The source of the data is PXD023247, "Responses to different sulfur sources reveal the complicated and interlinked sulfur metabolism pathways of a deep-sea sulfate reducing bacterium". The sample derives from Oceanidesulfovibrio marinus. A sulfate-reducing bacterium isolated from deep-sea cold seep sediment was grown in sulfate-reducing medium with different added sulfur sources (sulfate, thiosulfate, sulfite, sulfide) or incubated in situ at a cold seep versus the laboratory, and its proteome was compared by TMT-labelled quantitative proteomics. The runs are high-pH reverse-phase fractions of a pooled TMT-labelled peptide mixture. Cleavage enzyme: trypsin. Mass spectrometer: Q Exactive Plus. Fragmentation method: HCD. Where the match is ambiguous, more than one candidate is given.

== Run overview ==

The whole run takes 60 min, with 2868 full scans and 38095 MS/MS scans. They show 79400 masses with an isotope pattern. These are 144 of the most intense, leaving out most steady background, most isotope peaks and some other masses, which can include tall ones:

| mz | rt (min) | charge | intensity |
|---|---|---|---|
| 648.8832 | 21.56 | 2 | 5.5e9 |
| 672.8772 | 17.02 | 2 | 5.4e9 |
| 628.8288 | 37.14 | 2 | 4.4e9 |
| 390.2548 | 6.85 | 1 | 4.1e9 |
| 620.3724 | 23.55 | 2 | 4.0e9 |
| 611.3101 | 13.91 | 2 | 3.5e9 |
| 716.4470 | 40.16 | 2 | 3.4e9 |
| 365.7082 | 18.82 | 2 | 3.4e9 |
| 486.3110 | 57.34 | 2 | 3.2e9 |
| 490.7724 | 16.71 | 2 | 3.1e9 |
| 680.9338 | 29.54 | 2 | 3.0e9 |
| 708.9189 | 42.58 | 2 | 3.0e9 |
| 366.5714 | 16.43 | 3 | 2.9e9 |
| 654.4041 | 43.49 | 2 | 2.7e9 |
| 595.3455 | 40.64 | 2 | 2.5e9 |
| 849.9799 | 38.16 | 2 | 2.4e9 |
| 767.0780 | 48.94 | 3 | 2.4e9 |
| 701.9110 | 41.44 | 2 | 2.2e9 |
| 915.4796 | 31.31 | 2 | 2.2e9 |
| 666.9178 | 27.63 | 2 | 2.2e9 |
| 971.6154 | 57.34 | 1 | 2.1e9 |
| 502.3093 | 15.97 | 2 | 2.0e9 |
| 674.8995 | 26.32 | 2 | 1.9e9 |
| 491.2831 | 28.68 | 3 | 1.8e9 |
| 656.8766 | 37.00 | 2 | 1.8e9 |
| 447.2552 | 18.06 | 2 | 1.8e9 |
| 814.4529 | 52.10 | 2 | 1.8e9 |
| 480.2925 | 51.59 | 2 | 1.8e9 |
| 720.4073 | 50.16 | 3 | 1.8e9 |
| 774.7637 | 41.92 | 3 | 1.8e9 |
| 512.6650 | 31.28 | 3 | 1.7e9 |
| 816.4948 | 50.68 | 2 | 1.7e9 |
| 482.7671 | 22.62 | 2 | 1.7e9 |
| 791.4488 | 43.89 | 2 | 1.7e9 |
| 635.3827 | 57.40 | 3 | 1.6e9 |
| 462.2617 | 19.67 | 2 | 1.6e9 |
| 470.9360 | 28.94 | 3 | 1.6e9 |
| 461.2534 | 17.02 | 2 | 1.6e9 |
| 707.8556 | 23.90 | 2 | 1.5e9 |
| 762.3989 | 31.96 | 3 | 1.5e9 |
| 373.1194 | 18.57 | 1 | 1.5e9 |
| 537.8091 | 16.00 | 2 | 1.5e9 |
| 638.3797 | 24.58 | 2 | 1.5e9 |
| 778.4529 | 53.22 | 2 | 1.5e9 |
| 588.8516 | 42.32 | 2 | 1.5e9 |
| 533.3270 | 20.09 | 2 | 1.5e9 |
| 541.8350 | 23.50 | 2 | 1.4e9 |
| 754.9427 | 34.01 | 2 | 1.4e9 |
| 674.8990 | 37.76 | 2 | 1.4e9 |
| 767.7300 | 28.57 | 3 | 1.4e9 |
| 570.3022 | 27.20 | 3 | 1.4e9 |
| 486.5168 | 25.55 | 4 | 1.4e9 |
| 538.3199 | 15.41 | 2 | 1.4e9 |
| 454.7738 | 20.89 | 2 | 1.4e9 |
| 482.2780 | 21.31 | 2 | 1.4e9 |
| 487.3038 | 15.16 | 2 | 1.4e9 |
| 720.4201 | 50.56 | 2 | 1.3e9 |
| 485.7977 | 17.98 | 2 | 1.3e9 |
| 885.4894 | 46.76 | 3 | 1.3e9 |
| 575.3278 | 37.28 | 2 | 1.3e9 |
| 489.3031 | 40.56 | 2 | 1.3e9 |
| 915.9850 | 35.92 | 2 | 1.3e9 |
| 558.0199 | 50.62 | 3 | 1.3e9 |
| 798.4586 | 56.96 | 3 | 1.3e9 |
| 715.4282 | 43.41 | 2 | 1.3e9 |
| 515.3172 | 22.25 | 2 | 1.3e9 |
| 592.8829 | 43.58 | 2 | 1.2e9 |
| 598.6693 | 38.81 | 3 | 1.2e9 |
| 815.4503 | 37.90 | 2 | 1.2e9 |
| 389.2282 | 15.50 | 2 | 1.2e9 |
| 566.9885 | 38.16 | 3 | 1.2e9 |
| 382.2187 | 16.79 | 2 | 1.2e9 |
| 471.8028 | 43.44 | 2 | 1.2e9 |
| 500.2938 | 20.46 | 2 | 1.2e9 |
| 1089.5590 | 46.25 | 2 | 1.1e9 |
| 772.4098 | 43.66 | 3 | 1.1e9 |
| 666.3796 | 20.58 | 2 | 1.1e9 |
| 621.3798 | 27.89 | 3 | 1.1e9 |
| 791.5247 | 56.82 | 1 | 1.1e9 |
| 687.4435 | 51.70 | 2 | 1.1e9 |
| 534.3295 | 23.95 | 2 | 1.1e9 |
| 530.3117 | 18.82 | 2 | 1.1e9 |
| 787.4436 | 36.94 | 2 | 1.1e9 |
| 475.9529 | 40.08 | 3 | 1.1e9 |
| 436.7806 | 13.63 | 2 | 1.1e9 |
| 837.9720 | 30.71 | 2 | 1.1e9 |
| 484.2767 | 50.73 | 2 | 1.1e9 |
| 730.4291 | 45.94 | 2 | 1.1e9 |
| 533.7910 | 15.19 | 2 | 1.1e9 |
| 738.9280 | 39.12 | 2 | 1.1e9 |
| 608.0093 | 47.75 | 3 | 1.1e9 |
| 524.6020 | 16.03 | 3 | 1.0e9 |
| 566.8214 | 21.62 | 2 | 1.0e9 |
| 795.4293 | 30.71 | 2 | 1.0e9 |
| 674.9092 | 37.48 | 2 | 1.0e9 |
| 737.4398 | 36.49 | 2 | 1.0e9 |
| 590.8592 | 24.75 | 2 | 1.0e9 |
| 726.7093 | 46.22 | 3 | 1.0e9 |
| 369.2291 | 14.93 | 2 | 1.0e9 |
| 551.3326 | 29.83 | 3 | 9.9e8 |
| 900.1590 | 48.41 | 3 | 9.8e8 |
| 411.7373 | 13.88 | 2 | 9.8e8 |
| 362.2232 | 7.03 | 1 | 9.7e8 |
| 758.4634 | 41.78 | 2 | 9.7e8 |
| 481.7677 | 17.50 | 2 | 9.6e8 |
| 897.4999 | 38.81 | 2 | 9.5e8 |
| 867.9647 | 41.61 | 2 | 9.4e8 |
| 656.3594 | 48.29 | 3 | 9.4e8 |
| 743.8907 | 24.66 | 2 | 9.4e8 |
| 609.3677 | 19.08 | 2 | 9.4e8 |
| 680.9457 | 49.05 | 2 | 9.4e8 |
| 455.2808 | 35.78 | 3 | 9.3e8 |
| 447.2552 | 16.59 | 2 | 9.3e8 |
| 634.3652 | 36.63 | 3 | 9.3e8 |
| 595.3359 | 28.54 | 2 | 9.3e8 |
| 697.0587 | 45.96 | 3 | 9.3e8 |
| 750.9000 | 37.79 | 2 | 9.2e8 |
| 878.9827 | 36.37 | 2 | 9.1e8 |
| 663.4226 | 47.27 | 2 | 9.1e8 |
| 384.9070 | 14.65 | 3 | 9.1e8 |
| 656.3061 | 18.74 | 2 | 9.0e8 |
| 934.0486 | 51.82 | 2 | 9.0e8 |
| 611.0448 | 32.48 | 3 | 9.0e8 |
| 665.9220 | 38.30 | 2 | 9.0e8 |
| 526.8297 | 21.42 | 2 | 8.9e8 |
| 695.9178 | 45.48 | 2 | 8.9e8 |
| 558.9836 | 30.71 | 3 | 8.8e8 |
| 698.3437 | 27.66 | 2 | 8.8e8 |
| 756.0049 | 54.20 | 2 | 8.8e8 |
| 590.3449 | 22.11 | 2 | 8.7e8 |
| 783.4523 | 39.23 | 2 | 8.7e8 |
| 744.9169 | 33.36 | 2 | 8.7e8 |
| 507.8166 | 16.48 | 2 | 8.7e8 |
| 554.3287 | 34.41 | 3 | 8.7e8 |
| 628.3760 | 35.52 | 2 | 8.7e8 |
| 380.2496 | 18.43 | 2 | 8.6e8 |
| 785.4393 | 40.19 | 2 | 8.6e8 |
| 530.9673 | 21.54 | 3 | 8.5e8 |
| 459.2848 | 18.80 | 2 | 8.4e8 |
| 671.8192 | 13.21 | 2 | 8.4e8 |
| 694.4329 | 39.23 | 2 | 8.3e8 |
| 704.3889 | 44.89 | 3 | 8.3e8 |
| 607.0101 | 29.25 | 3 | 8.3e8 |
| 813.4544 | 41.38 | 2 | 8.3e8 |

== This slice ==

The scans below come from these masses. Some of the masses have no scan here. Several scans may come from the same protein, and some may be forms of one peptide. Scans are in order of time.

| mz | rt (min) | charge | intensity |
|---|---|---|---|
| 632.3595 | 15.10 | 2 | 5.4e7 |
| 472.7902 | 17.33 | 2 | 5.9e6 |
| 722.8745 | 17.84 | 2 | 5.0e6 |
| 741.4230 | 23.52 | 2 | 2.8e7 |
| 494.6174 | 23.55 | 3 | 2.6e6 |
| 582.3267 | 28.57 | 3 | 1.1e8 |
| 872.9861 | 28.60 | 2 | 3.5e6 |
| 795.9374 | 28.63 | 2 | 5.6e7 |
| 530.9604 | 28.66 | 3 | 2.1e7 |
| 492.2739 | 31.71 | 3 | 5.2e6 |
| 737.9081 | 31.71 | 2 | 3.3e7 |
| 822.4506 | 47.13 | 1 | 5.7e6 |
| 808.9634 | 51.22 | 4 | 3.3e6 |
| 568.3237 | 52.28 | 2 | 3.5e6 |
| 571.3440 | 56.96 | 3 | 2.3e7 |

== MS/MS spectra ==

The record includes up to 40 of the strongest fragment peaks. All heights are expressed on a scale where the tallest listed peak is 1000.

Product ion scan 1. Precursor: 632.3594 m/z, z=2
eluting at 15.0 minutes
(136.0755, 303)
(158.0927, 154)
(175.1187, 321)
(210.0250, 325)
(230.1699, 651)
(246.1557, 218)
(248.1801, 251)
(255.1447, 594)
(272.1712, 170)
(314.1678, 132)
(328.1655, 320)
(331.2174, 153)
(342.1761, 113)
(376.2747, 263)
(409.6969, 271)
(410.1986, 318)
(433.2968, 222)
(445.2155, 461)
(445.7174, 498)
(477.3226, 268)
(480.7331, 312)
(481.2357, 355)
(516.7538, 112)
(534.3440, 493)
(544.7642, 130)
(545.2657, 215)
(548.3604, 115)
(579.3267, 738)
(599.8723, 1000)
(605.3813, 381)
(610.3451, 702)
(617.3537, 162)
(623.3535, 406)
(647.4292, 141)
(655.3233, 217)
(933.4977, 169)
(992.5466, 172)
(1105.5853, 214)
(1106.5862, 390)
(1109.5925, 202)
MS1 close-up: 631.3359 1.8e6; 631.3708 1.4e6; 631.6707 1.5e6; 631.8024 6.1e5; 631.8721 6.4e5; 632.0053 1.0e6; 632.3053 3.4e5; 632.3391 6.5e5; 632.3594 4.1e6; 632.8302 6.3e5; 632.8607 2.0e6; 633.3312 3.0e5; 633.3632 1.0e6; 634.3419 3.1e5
Suggested sequence: [+229.1629]-TGTLTTTSPR
Chance of being right: 90%
Protein: P-type Zn(2+) transporter (E8L03_08685, A0ABX6NEG3)
Annotated peaks: 158.0927 is y_1-NH3, 175.1187 is y_1, 230.1699 is cleaved tag, 255.1447 is y_2-NH3, 272.1712 is y_2, 331.2174 is b_1, 342.1761 is y_3-NH3, 623.3535 is precursor-H2O(2+), 933.4977 is y_9, 992.5466 is b_8

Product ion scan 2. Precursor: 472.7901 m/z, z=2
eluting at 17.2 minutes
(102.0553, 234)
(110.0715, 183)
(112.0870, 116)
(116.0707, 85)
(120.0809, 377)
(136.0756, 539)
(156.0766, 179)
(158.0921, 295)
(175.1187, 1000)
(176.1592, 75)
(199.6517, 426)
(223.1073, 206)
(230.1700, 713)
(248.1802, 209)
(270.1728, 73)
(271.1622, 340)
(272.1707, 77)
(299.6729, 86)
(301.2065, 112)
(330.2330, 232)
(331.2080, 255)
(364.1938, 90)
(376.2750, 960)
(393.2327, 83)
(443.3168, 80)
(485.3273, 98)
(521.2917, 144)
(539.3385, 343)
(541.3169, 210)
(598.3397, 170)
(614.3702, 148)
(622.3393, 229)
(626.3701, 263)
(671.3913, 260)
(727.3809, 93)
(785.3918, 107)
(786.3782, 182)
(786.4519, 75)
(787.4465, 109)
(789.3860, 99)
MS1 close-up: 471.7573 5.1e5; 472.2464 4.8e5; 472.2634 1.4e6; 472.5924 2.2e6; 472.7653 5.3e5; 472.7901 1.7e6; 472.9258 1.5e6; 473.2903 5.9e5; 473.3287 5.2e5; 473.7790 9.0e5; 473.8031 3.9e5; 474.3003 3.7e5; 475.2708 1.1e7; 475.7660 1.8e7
Suggested sequence: [+229.1629]-ALAEGVR
Chance of being right: 95%
Protein: Fructose-bisphosphate aldolase (E8L03_07360, A0ABX6NFE3)
Annotated peaks: 102.0553 is immonium E, 112.0870 is immonium R-NH3, 158.0921 is y_1-NH3, 175.1187 is y_1, 230.1700 is cleaved tag, 301.2065 is b_1, 331.2080 is y_3, 485.3273 is b_3, 614.3702 is b_4, 671.3913 is b_5

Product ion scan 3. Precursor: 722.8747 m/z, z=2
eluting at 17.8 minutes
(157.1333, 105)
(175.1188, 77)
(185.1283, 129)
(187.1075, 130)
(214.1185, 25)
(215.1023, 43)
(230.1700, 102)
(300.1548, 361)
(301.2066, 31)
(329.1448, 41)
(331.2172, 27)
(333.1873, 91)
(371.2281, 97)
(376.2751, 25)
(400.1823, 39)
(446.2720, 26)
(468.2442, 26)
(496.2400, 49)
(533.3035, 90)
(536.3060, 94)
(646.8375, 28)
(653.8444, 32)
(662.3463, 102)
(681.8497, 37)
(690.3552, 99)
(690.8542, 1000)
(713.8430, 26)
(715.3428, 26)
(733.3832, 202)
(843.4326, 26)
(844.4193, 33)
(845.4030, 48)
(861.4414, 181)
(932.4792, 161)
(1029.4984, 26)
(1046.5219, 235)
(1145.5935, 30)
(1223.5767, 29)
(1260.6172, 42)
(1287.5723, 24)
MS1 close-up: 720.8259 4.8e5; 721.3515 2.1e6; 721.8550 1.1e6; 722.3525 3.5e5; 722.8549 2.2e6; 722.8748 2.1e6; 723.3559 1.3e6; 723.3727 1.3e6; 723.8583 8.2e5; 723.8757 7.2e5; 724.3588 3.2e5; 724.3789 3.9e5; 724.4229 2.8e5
Suggested sequence: LADVNAQAESISAR
Chance of being right: 99%
Protein: P-type Zn(2+) transporter (E8L03_08685, A0ABX6NEG3)
Annotated peaks: 157.1333 is a_2, 175.1188 is y_1, 185.1283 is b_2, 187.1075 is internal DV-CO, 214.1185 is internal VN, 215.1023 is internal DV, 300.1548 is b_3, 329.1448 is internal DVN, 333.1873 is y_3, 400.1823 is internal ADVN, 446.2720 is y_4, 496.2400 is b_5-NH3, 533.3035 is y_5, 662.3463 is y_6, 733.3832 is y_7, 843.4326 is y_8-H2O, 844.4193 is y_8-NH3, 861.4414 is y_8, 932.4792 is y_9, 1029.4984 is y_10-NH3, 1046.5219 is y_10, 1145.5935 is y_11, 1260.6172 is y_12

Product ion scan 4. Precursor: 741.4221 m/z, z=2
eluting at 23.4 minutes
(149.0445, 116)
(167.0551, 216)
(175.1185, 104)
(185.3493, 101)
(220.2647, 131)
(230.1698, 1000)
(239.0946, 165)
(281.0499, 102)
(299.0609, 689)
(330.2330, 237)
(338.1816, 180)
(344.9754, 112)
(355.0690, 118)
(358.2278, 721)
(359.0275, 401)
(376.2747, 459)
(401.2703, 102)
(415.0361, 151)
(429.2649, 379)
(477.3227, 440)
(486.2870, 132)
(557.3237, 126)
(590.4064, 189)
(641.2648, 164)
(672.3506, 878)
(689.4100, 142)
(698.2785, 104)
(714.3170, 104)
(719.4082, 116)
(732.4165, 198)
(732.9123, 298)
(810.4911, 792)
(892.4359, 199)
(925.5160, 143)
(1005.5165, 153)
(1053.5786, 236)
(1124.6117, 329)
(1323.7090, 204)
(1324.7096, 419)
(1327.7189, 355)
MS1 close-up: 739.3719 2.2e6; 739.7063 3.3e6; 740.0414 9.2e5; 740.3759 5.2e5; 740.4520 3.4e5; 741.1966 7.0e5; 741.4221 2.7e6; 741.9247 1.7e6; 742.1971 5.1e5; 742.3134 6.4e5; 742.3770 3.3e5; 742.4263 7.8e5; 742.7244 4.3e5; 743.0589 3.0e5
Suggested sequence: [+229.1629]-QAGADGYITK[+229.1629]
Chance of being right: 99%
Protein: Response regulator (DQK91_19400, A0A6P1ZAW0)
Annotated peaks: 230.1698 is cleaved tag, 330.2330 is a_1, 358.2278 is b_1, 376.2747 is y_1, 401.2703 is a_2, 429.2649 is b_2, 477.3227 is y_2, 486.2870 is b_3, 557.3237 is b_4, 590.4064 is y_3, 672.3506 is b_5, 732.4165 is precursor-H2O(2+), 732.9123 is precursor-NH3(2+), 810.4911 is y_5, 892.4359 is b_7, 925.5160 is y_6, 1005.5165 is b_8, 1053.5786 is y_8, 1124.6117 is y_9

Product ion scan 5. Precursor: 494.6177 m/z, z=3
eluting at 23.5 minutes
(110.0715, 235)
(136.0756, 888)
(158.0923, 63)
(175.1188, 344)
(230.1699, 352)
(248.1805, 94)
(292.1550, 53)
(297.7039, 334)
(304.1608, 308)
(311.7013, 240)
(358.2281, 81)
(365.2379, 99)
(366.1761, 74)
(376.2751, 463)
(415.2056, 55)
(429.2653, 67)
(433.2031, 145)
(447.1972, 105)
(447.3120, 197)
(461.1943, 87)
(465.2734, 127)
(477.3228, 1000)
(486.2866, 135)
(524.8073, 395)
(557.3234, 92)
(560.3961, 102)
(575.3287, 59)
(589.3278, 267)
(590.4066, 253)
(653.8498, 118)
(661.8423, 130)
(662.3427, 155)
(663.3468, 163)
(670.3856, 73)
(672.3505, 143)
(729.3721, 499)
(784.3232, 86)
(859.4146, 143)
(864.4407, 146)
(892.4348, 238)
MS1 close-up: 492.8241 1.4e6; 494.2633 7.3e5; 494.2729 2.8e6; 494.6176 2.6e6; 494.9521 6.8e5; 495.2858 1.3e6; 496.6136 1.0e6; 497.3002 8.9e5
The same neutral mass as scan 4, at another charge and at about the same time. Recurring here: that scan's b_2, b_3, b_4, b_5, b_7, y_1, y_2 and y_3.
Suggested sequence: [+229.1629]-QAGADGYITK[+229.1629]
Chance of being right: 99%
Protein: Response regulator (DQK91_19400, A0A6P1ZAW0)
Annotated peaks: 136.0756 is immonium Y, 230.1699 is cleaved tag, 358.2281 is b_1, 376.2751 is y_1, 429.2653 is b_2, 477.3228 is y_2, 486.2866 is b_3, 557.3234 is b_4, 590.4066 is y_3, 672.3505 is b_5, 729.3721 is b_6, 864.4407 is a_7, 892.4348 is b_7

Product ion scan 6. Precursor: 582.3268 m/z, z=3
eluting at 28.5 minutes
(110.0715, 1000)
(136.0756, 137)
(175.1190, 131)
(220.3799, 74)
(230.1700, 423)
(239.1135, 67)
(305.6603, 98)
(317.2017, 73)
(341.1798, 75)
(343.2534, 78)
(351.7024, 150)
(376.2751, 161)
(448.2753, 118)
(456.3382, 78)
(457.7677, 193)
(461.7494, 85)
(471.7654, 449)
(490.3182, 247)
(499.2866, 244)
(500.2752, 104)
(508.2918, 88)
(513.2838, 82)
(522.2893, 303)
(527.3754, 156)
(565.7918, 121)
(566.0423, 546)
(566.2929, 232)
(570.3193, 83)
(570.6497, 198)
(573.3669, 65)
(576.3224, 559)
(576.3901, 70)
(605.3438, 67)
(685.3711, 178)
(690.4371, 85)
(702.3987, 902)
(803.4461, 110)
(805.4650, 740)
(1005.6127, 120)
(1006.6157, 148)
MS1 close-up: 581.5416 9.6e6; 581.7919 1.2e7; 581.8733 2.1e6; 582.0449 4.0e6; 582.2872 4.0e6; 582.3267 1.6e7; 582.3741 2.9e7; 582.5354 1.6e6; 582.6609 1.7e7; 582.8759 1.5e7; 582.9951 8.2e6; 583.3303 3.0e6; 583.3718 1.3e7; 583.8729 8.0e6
Suggested sequence: [+229.1629]-LLAYDHTPDK[+229.1629]N
Chance of being right: 99%
Protein: P-type Zn(2+) transporter (E8L03_08685, A0ABX6NEG3)
Annotated peaks: 110.0715 is immonium H, 136.0756 is immonium Y, 230.1700 is cleaved tag, 239.1135 is internal HT, 343.2534 is b_1, 351.7024 is y_4(2+), 456.3382 is b_2, 461.7494 is y_6-H2O(2+), 471.7654 is b_6(2+), 490.3182 is y_2, 513.2838 is b_7-H2O(2+), 522.2893 is b_7(2+), 527.3754 is b_3, 576.3224 is precursor-H2O(3+), 605.3438 is y_3, 685.3711 is y_4-NH3, 690.4371 is b_4, 702.3987 is y_4, 803.4461 is y_5, 805.4650 is b_5

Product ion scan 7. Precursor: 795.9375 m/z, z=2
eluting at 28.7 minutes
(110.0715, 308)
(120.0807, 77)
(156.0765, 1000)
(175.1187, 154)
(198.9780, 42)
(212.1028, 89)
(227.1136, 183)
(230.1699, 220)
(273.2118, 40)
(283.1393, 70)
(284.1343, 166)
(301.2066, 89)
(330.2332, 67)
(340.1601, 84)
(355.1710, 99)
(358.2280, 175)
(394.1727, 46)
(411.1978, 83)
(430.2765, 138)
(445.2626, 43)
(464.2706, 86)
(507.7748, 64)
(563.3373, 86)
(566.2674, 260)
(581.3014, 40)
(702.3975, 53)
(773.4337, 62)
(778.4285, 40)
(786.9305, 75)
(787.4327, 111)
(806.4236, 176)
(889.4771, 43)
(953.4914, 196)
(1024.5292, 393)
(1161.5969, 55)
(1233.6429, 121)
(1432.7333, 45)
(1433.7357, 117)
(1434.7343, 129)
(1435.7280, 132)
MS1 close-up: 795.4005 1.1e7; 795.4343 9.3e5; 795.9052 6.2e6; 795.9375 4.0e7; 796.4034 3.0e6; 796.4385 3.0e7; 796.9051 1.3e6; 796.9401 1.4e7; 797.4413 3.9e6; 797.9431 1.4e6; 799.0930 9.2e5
Suggested sequence: [+229.1629]-QSGSLASTAEAAIR
Chance of being right: 90%
Protein: ADP-ribosylglycohydrolase family protein (E8L03_07430, A0ABX6NDX8)
Annotated peaks: 175.1187 is y_1, 230.1699 is cleaved tag, 330.2332 is a_1, 358.2280 is b_1, 430.2765 is y_4, 445.2626 is b_2, 702.3975 is b_5, 773.4337 is b_6, 786.9305 is precursor-H2O(2+), 787.4327 is precursor-H2O(2+)+i, 889.4771 is y_9, 1161.5969 is b_10, 1233.6429 is y_13

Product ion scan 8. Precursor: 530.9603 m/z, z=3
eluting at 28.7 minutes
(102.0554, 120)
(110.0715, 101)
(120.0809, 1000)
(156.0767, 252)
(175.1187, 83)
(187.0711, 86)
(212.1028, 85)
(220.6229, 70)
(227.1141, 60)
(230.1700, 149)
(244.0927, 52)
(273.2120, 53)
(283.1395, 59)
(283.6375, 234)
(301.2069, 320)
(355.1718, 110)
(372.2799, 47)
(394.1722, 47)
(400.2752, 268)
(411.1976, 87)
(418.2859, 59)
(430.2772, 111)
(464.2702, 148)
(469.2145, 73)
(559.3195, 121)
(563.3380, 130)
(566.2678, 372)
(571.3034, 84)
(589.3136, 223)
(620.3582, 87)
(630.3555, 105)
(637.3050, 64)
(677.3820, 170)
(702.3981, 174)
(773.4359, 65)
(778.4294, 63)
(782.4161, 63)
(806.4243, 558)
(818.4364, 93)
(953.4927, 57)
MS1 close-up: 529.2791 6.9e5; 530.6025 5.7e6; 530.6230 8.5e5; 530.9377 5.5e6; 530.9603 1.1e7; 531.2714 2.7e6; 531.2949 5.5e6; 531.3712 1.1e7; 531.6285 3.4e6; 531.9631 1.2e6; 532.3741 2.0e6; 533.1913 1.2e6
Same neutral mass as scan 7, in a different charge state and at about the same time. The peaks in common include that scan's b_5, b_6, y_1 and y_4.
Suggested sequence: [+229.1629]-QSGSLASTAEAAIR
Chance of being right: 99%
Protein: ADP-ribosylglycohydrolase family protein (E8L03_07430, A0ABX6NDX8)
Annotated peaks: 102.0554 is immonium E, 175.1187 is y_1, 230.1700 is cleaved tag, 430.2772 is y_4, 559.3195 is y_5, 571.3034 is b_4-H2O, 589.3136 is b_4, 630.3555 is y_6, 702.3981 is b_5, 773.4359 is b_6, 818.4364 is y_8

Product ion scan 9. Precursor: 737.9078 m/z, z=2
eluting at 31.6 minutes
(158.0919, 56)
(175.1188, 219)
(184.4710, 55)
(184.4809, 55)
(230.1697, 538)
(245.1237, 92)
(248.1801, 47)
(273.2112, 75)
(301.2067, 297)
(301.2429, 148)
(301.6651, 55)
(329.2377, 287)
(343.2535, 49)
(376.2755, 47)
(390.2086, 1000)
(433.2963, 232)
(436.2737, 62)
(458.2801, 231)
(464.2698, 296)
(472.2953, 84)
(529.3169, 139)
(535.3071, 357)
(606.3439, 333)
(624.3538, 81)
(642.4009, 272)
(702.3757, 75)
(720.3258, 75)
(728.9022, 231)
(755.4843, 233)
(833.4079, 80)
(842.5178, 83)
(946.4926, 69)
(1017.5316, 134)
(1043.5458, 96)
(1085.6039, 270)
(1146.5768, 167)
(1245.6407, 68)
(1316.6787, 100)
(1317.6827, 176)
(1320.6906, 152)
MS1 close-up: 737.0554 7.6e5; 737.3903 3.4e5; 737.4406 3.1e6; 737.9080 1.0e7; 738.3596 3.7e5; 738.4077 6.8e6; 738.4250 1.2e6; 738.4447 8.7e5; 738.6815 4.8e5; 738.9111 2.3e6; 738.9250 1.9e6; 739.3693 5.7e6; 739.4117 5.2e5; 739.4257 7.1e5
Suggested sequence: [+229.1629]-VEALISQDGASR
Chance of being right: 99%
Protein: P-type Zn(2+) transporter (E8L03_08685, A0ABX6NEG3)
Annotated peaks: 158.0919 is y_1-NH3, 175.1188 is y_1, 230.1697 is cleaved tag, 245.1237 is y_2-NH3, 301.2429 is a_1, 329.2377 is b_1, 390.2086 is y_4, 458.2801 is b_2, 529.3169 is b_3, 642.4009 is b_4, 720.3258 is y_7, 728.9022 is precursor-H2O(2+), 755.4843 is b_5, 833.4079 is y_8, 842.5178 is b_6, 946.4926 is y_9, 1017.5316 is y_10, 1085.6039 is b_8, 1146.5768 is y_11

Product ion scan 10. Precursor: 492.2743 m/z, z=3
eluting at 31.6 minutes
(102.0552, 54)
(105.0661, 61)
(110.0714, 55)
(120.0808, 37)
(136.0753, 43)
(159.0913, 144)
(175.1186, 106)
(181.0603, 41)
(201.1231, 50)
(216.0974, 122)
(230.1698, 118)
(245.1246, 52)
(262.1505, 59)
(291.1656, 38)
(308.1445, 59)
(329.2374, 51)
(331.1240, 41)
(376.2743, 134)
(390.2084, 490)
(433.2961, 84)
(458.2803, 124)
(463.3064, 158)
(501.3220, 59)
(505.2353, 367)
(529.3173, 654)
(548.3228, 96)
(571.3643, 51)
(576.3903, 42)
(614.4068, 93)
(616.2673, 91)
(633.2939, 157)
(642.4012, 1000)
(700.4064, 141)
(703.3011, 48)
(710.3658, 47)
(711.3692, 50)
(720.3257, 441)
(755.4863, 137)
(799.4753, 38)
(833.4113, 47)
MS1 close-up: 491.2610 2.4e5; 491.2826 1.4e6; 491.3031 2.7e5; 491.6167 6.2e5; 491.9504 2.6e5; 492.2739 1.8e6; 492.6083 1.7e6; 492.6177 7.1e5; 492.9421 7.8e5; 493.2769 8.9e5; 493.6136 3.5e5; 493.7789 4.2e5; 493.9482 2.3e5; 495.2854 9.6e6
Same neutral mass as scan 9, in a different charge state and at about the same time. Shared peaks include that scan's b_2, b_3, b_4, b_5, y_1, y_4, y_7 and y_8.
Suggested sequence: [+229.1629]-VEALISQDGASR
Chance of being right: 99%
Protein: P-type Zn(2+) transporter (E8L03_08685, A0ABX6NEG3)
Annotated peaks: 102.0552 is immonium E, 175.1186 is y_1, 201.1231 is internal IS, 216.0974 is internal SQ, 230.1698 is cleaved tag, 245.1246 is y_2-NH3, 262.1505 is y_2, 308.1445 is y_6-H2O(2+), 329.2374 is b_1, 331.1240 is internal SQD, 390.2084 is y_4, 458.2803 is b_2, 501.3220 is a_3, 505.2353 is y_5, 529.3173 is b_3, 614.4068 is a_4, 616.2673 is y_6-NH3, 633.2939 is y_6, 642.4012 is b_4, 703.3011 is y_7-NH3, 720.3257 is y_7, 755.4863 is b_5, 833.4113 is y_8

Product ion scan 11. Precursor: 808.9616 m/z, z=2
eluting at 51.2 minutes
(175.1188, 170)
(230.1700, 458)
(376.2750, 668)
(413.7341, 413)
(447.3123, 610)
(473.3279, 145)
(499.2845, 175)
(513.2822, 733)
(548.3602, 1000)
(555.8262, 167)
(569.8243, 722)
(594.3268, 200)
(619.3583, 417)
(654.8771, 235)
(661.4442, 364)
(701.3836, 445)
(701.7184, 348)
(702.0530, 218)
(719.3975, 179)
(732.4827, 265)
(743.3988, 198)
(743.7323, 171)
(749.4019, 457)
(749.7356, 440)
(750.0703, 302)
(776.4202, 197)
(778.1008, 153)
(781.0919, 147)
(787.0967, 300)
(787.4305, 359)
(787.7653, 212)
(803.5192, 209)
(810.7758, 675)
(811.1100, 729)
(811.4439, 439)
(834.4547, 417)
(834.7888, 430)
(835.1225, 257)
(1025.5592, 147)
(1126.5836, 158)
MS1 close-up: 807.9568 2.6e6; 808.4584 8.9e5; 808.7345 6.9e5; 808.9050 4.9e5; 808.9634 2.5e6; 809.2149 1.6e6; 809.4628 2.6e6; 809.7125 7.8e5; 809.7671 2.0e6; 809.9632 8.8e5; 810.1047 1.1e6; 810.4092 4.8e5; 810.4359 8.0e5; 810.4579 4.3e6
Suggested sequence: no reliable match

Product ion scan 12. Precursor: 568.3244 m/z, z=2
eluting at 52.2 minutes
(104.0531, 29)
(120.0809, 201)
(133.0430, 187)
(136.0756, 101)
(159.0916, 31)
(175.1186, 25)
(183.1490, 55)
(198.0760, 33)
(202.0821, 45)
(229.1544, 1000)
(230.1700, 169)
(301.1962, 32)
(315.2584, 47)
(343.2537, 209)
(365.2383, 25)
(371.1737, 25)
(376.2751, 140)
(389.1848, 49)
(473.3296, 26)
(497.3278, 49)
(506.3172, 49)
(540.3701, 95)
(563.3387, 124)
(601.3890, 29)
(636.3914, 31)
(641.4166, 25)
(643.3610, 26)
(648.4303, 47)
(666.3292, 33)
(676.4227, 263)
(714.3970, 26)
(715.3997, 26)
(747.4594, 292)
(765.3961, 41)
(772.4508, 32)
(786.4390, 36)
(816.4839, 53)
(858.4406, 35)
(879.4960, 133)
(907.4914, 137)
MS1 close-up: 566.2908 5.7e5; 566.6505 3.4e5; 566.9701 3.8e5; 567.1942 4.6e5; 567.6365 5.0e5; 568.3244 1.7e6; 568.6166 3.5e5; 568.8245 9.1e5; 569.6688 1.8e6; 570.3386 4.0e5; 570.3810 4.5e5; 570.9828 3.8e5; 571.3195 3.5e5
Suggested sequence: [+229.1629]-LYGLAC[+57.0215]PL
Chance of being right: 99%
Protein: ADP-ribosylglycohydrolase family protein (E8L03_07430, A0ABX6NDX8)
Annotated peaks: 133.0430 is immonium C(cam), 136.0756 is immonium Y, 229.1544 is y_2, 230.1700 is cleaved tag, 315.2584 is a_1, 343.2537 is b_1, 371.1737 is y_3-H2O, 389.1848 is y_3, 506.3172 is b_2, 563.3387 is b_3, 648.4303 is a_4, 676.4227 is b_4, 747.4594 is b_5, 879.4960 is a_6, 907.4914 is b_6

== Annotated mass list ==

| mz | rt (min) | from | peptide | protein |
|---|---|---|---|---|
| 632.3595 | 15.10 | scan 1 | [+229.1629]-TGTLTTTSPR | P-type Zn(2+) transporter (A0ABX6NEG3) |
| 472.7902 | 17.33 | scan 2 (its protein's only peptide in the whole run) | [+229.1629]-ALAEGVR | Fructose-bisphosphate aldolase (A0ABX6NFE3) (rests on one peptide) |
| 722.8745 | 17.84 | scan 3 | LADVNAQAESISAR | P-type Zn(2+) transporter (A0ABX6NEG3) |
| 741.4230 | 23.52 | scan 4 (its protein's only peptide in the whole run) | [+229.1629]-QAGADGYITK[+229.1629] | Response regulator (A0A6P1ZAW0) (rests on one peptide) |
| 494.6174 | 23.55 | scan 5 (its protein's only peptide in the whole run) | [+229.1629]-QAGADGYITK[+229.1629] | Response regulator (A0A6P1ZAW0) (rests on one peptide) |
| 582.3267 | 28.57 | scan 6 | [+229.1629]-LLAYDHTPDK[+229.1629]N | P-type Zn(2+) transporter (A0ABX6NEG3) |
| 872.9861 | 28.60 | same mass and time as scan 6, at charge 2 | [+229.1629]-LLAYDHTPDK[+229.1629]N | P-type Zn(2+) transporter (A0ABX6NEG3) |
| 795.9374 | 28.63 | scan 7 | [+229.1629]-QSGSLASTAEAAIR | ADP-ribosylglycohydrolase family protein (A0ABX6NDX8) |
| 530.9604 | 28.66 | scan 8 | [+229.1629]-QSGSLASTAEAAIR | ADP-ribosylglycohydrolase family protein (A0ABX6NDX8) |
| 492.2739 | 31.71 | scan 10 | [+229.1629]-VEALISQDGASR | P-type Zn(2+) transporter (A0ABX6NEG3) |
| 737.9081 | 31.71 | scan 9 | [+229.1629]-VEALISQDGASR | P-type Zn(2+) transporter (A0ABX6NEG3) |
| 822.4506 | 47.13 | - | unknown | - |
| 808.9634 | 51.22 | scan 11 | unknown | - |
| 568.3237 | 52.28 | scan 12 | [+229.1629]-LYGLAC[+57.0215]PL | ADP-ribosylglycohydrolase family protein (A0ABX6NDX8) |
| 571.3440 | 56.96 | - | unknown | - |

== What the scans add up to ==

- Scans 1, 3, 6, 9 and 10: 4 peptides of P-type Zn(2+) transporter (E8L03_08685, A0ABX6NEG3). These scans cover residues 422-443, 514-527 and 720-730 of its 730 residues.
- Scans 7, 8 and 12: 2 peptides of ADP-ribosylglycohydrolase family protein (E8L03_07430, A0ABX6NDX8). These scans cover residues 129-142 and 255-262 of its 340 residues.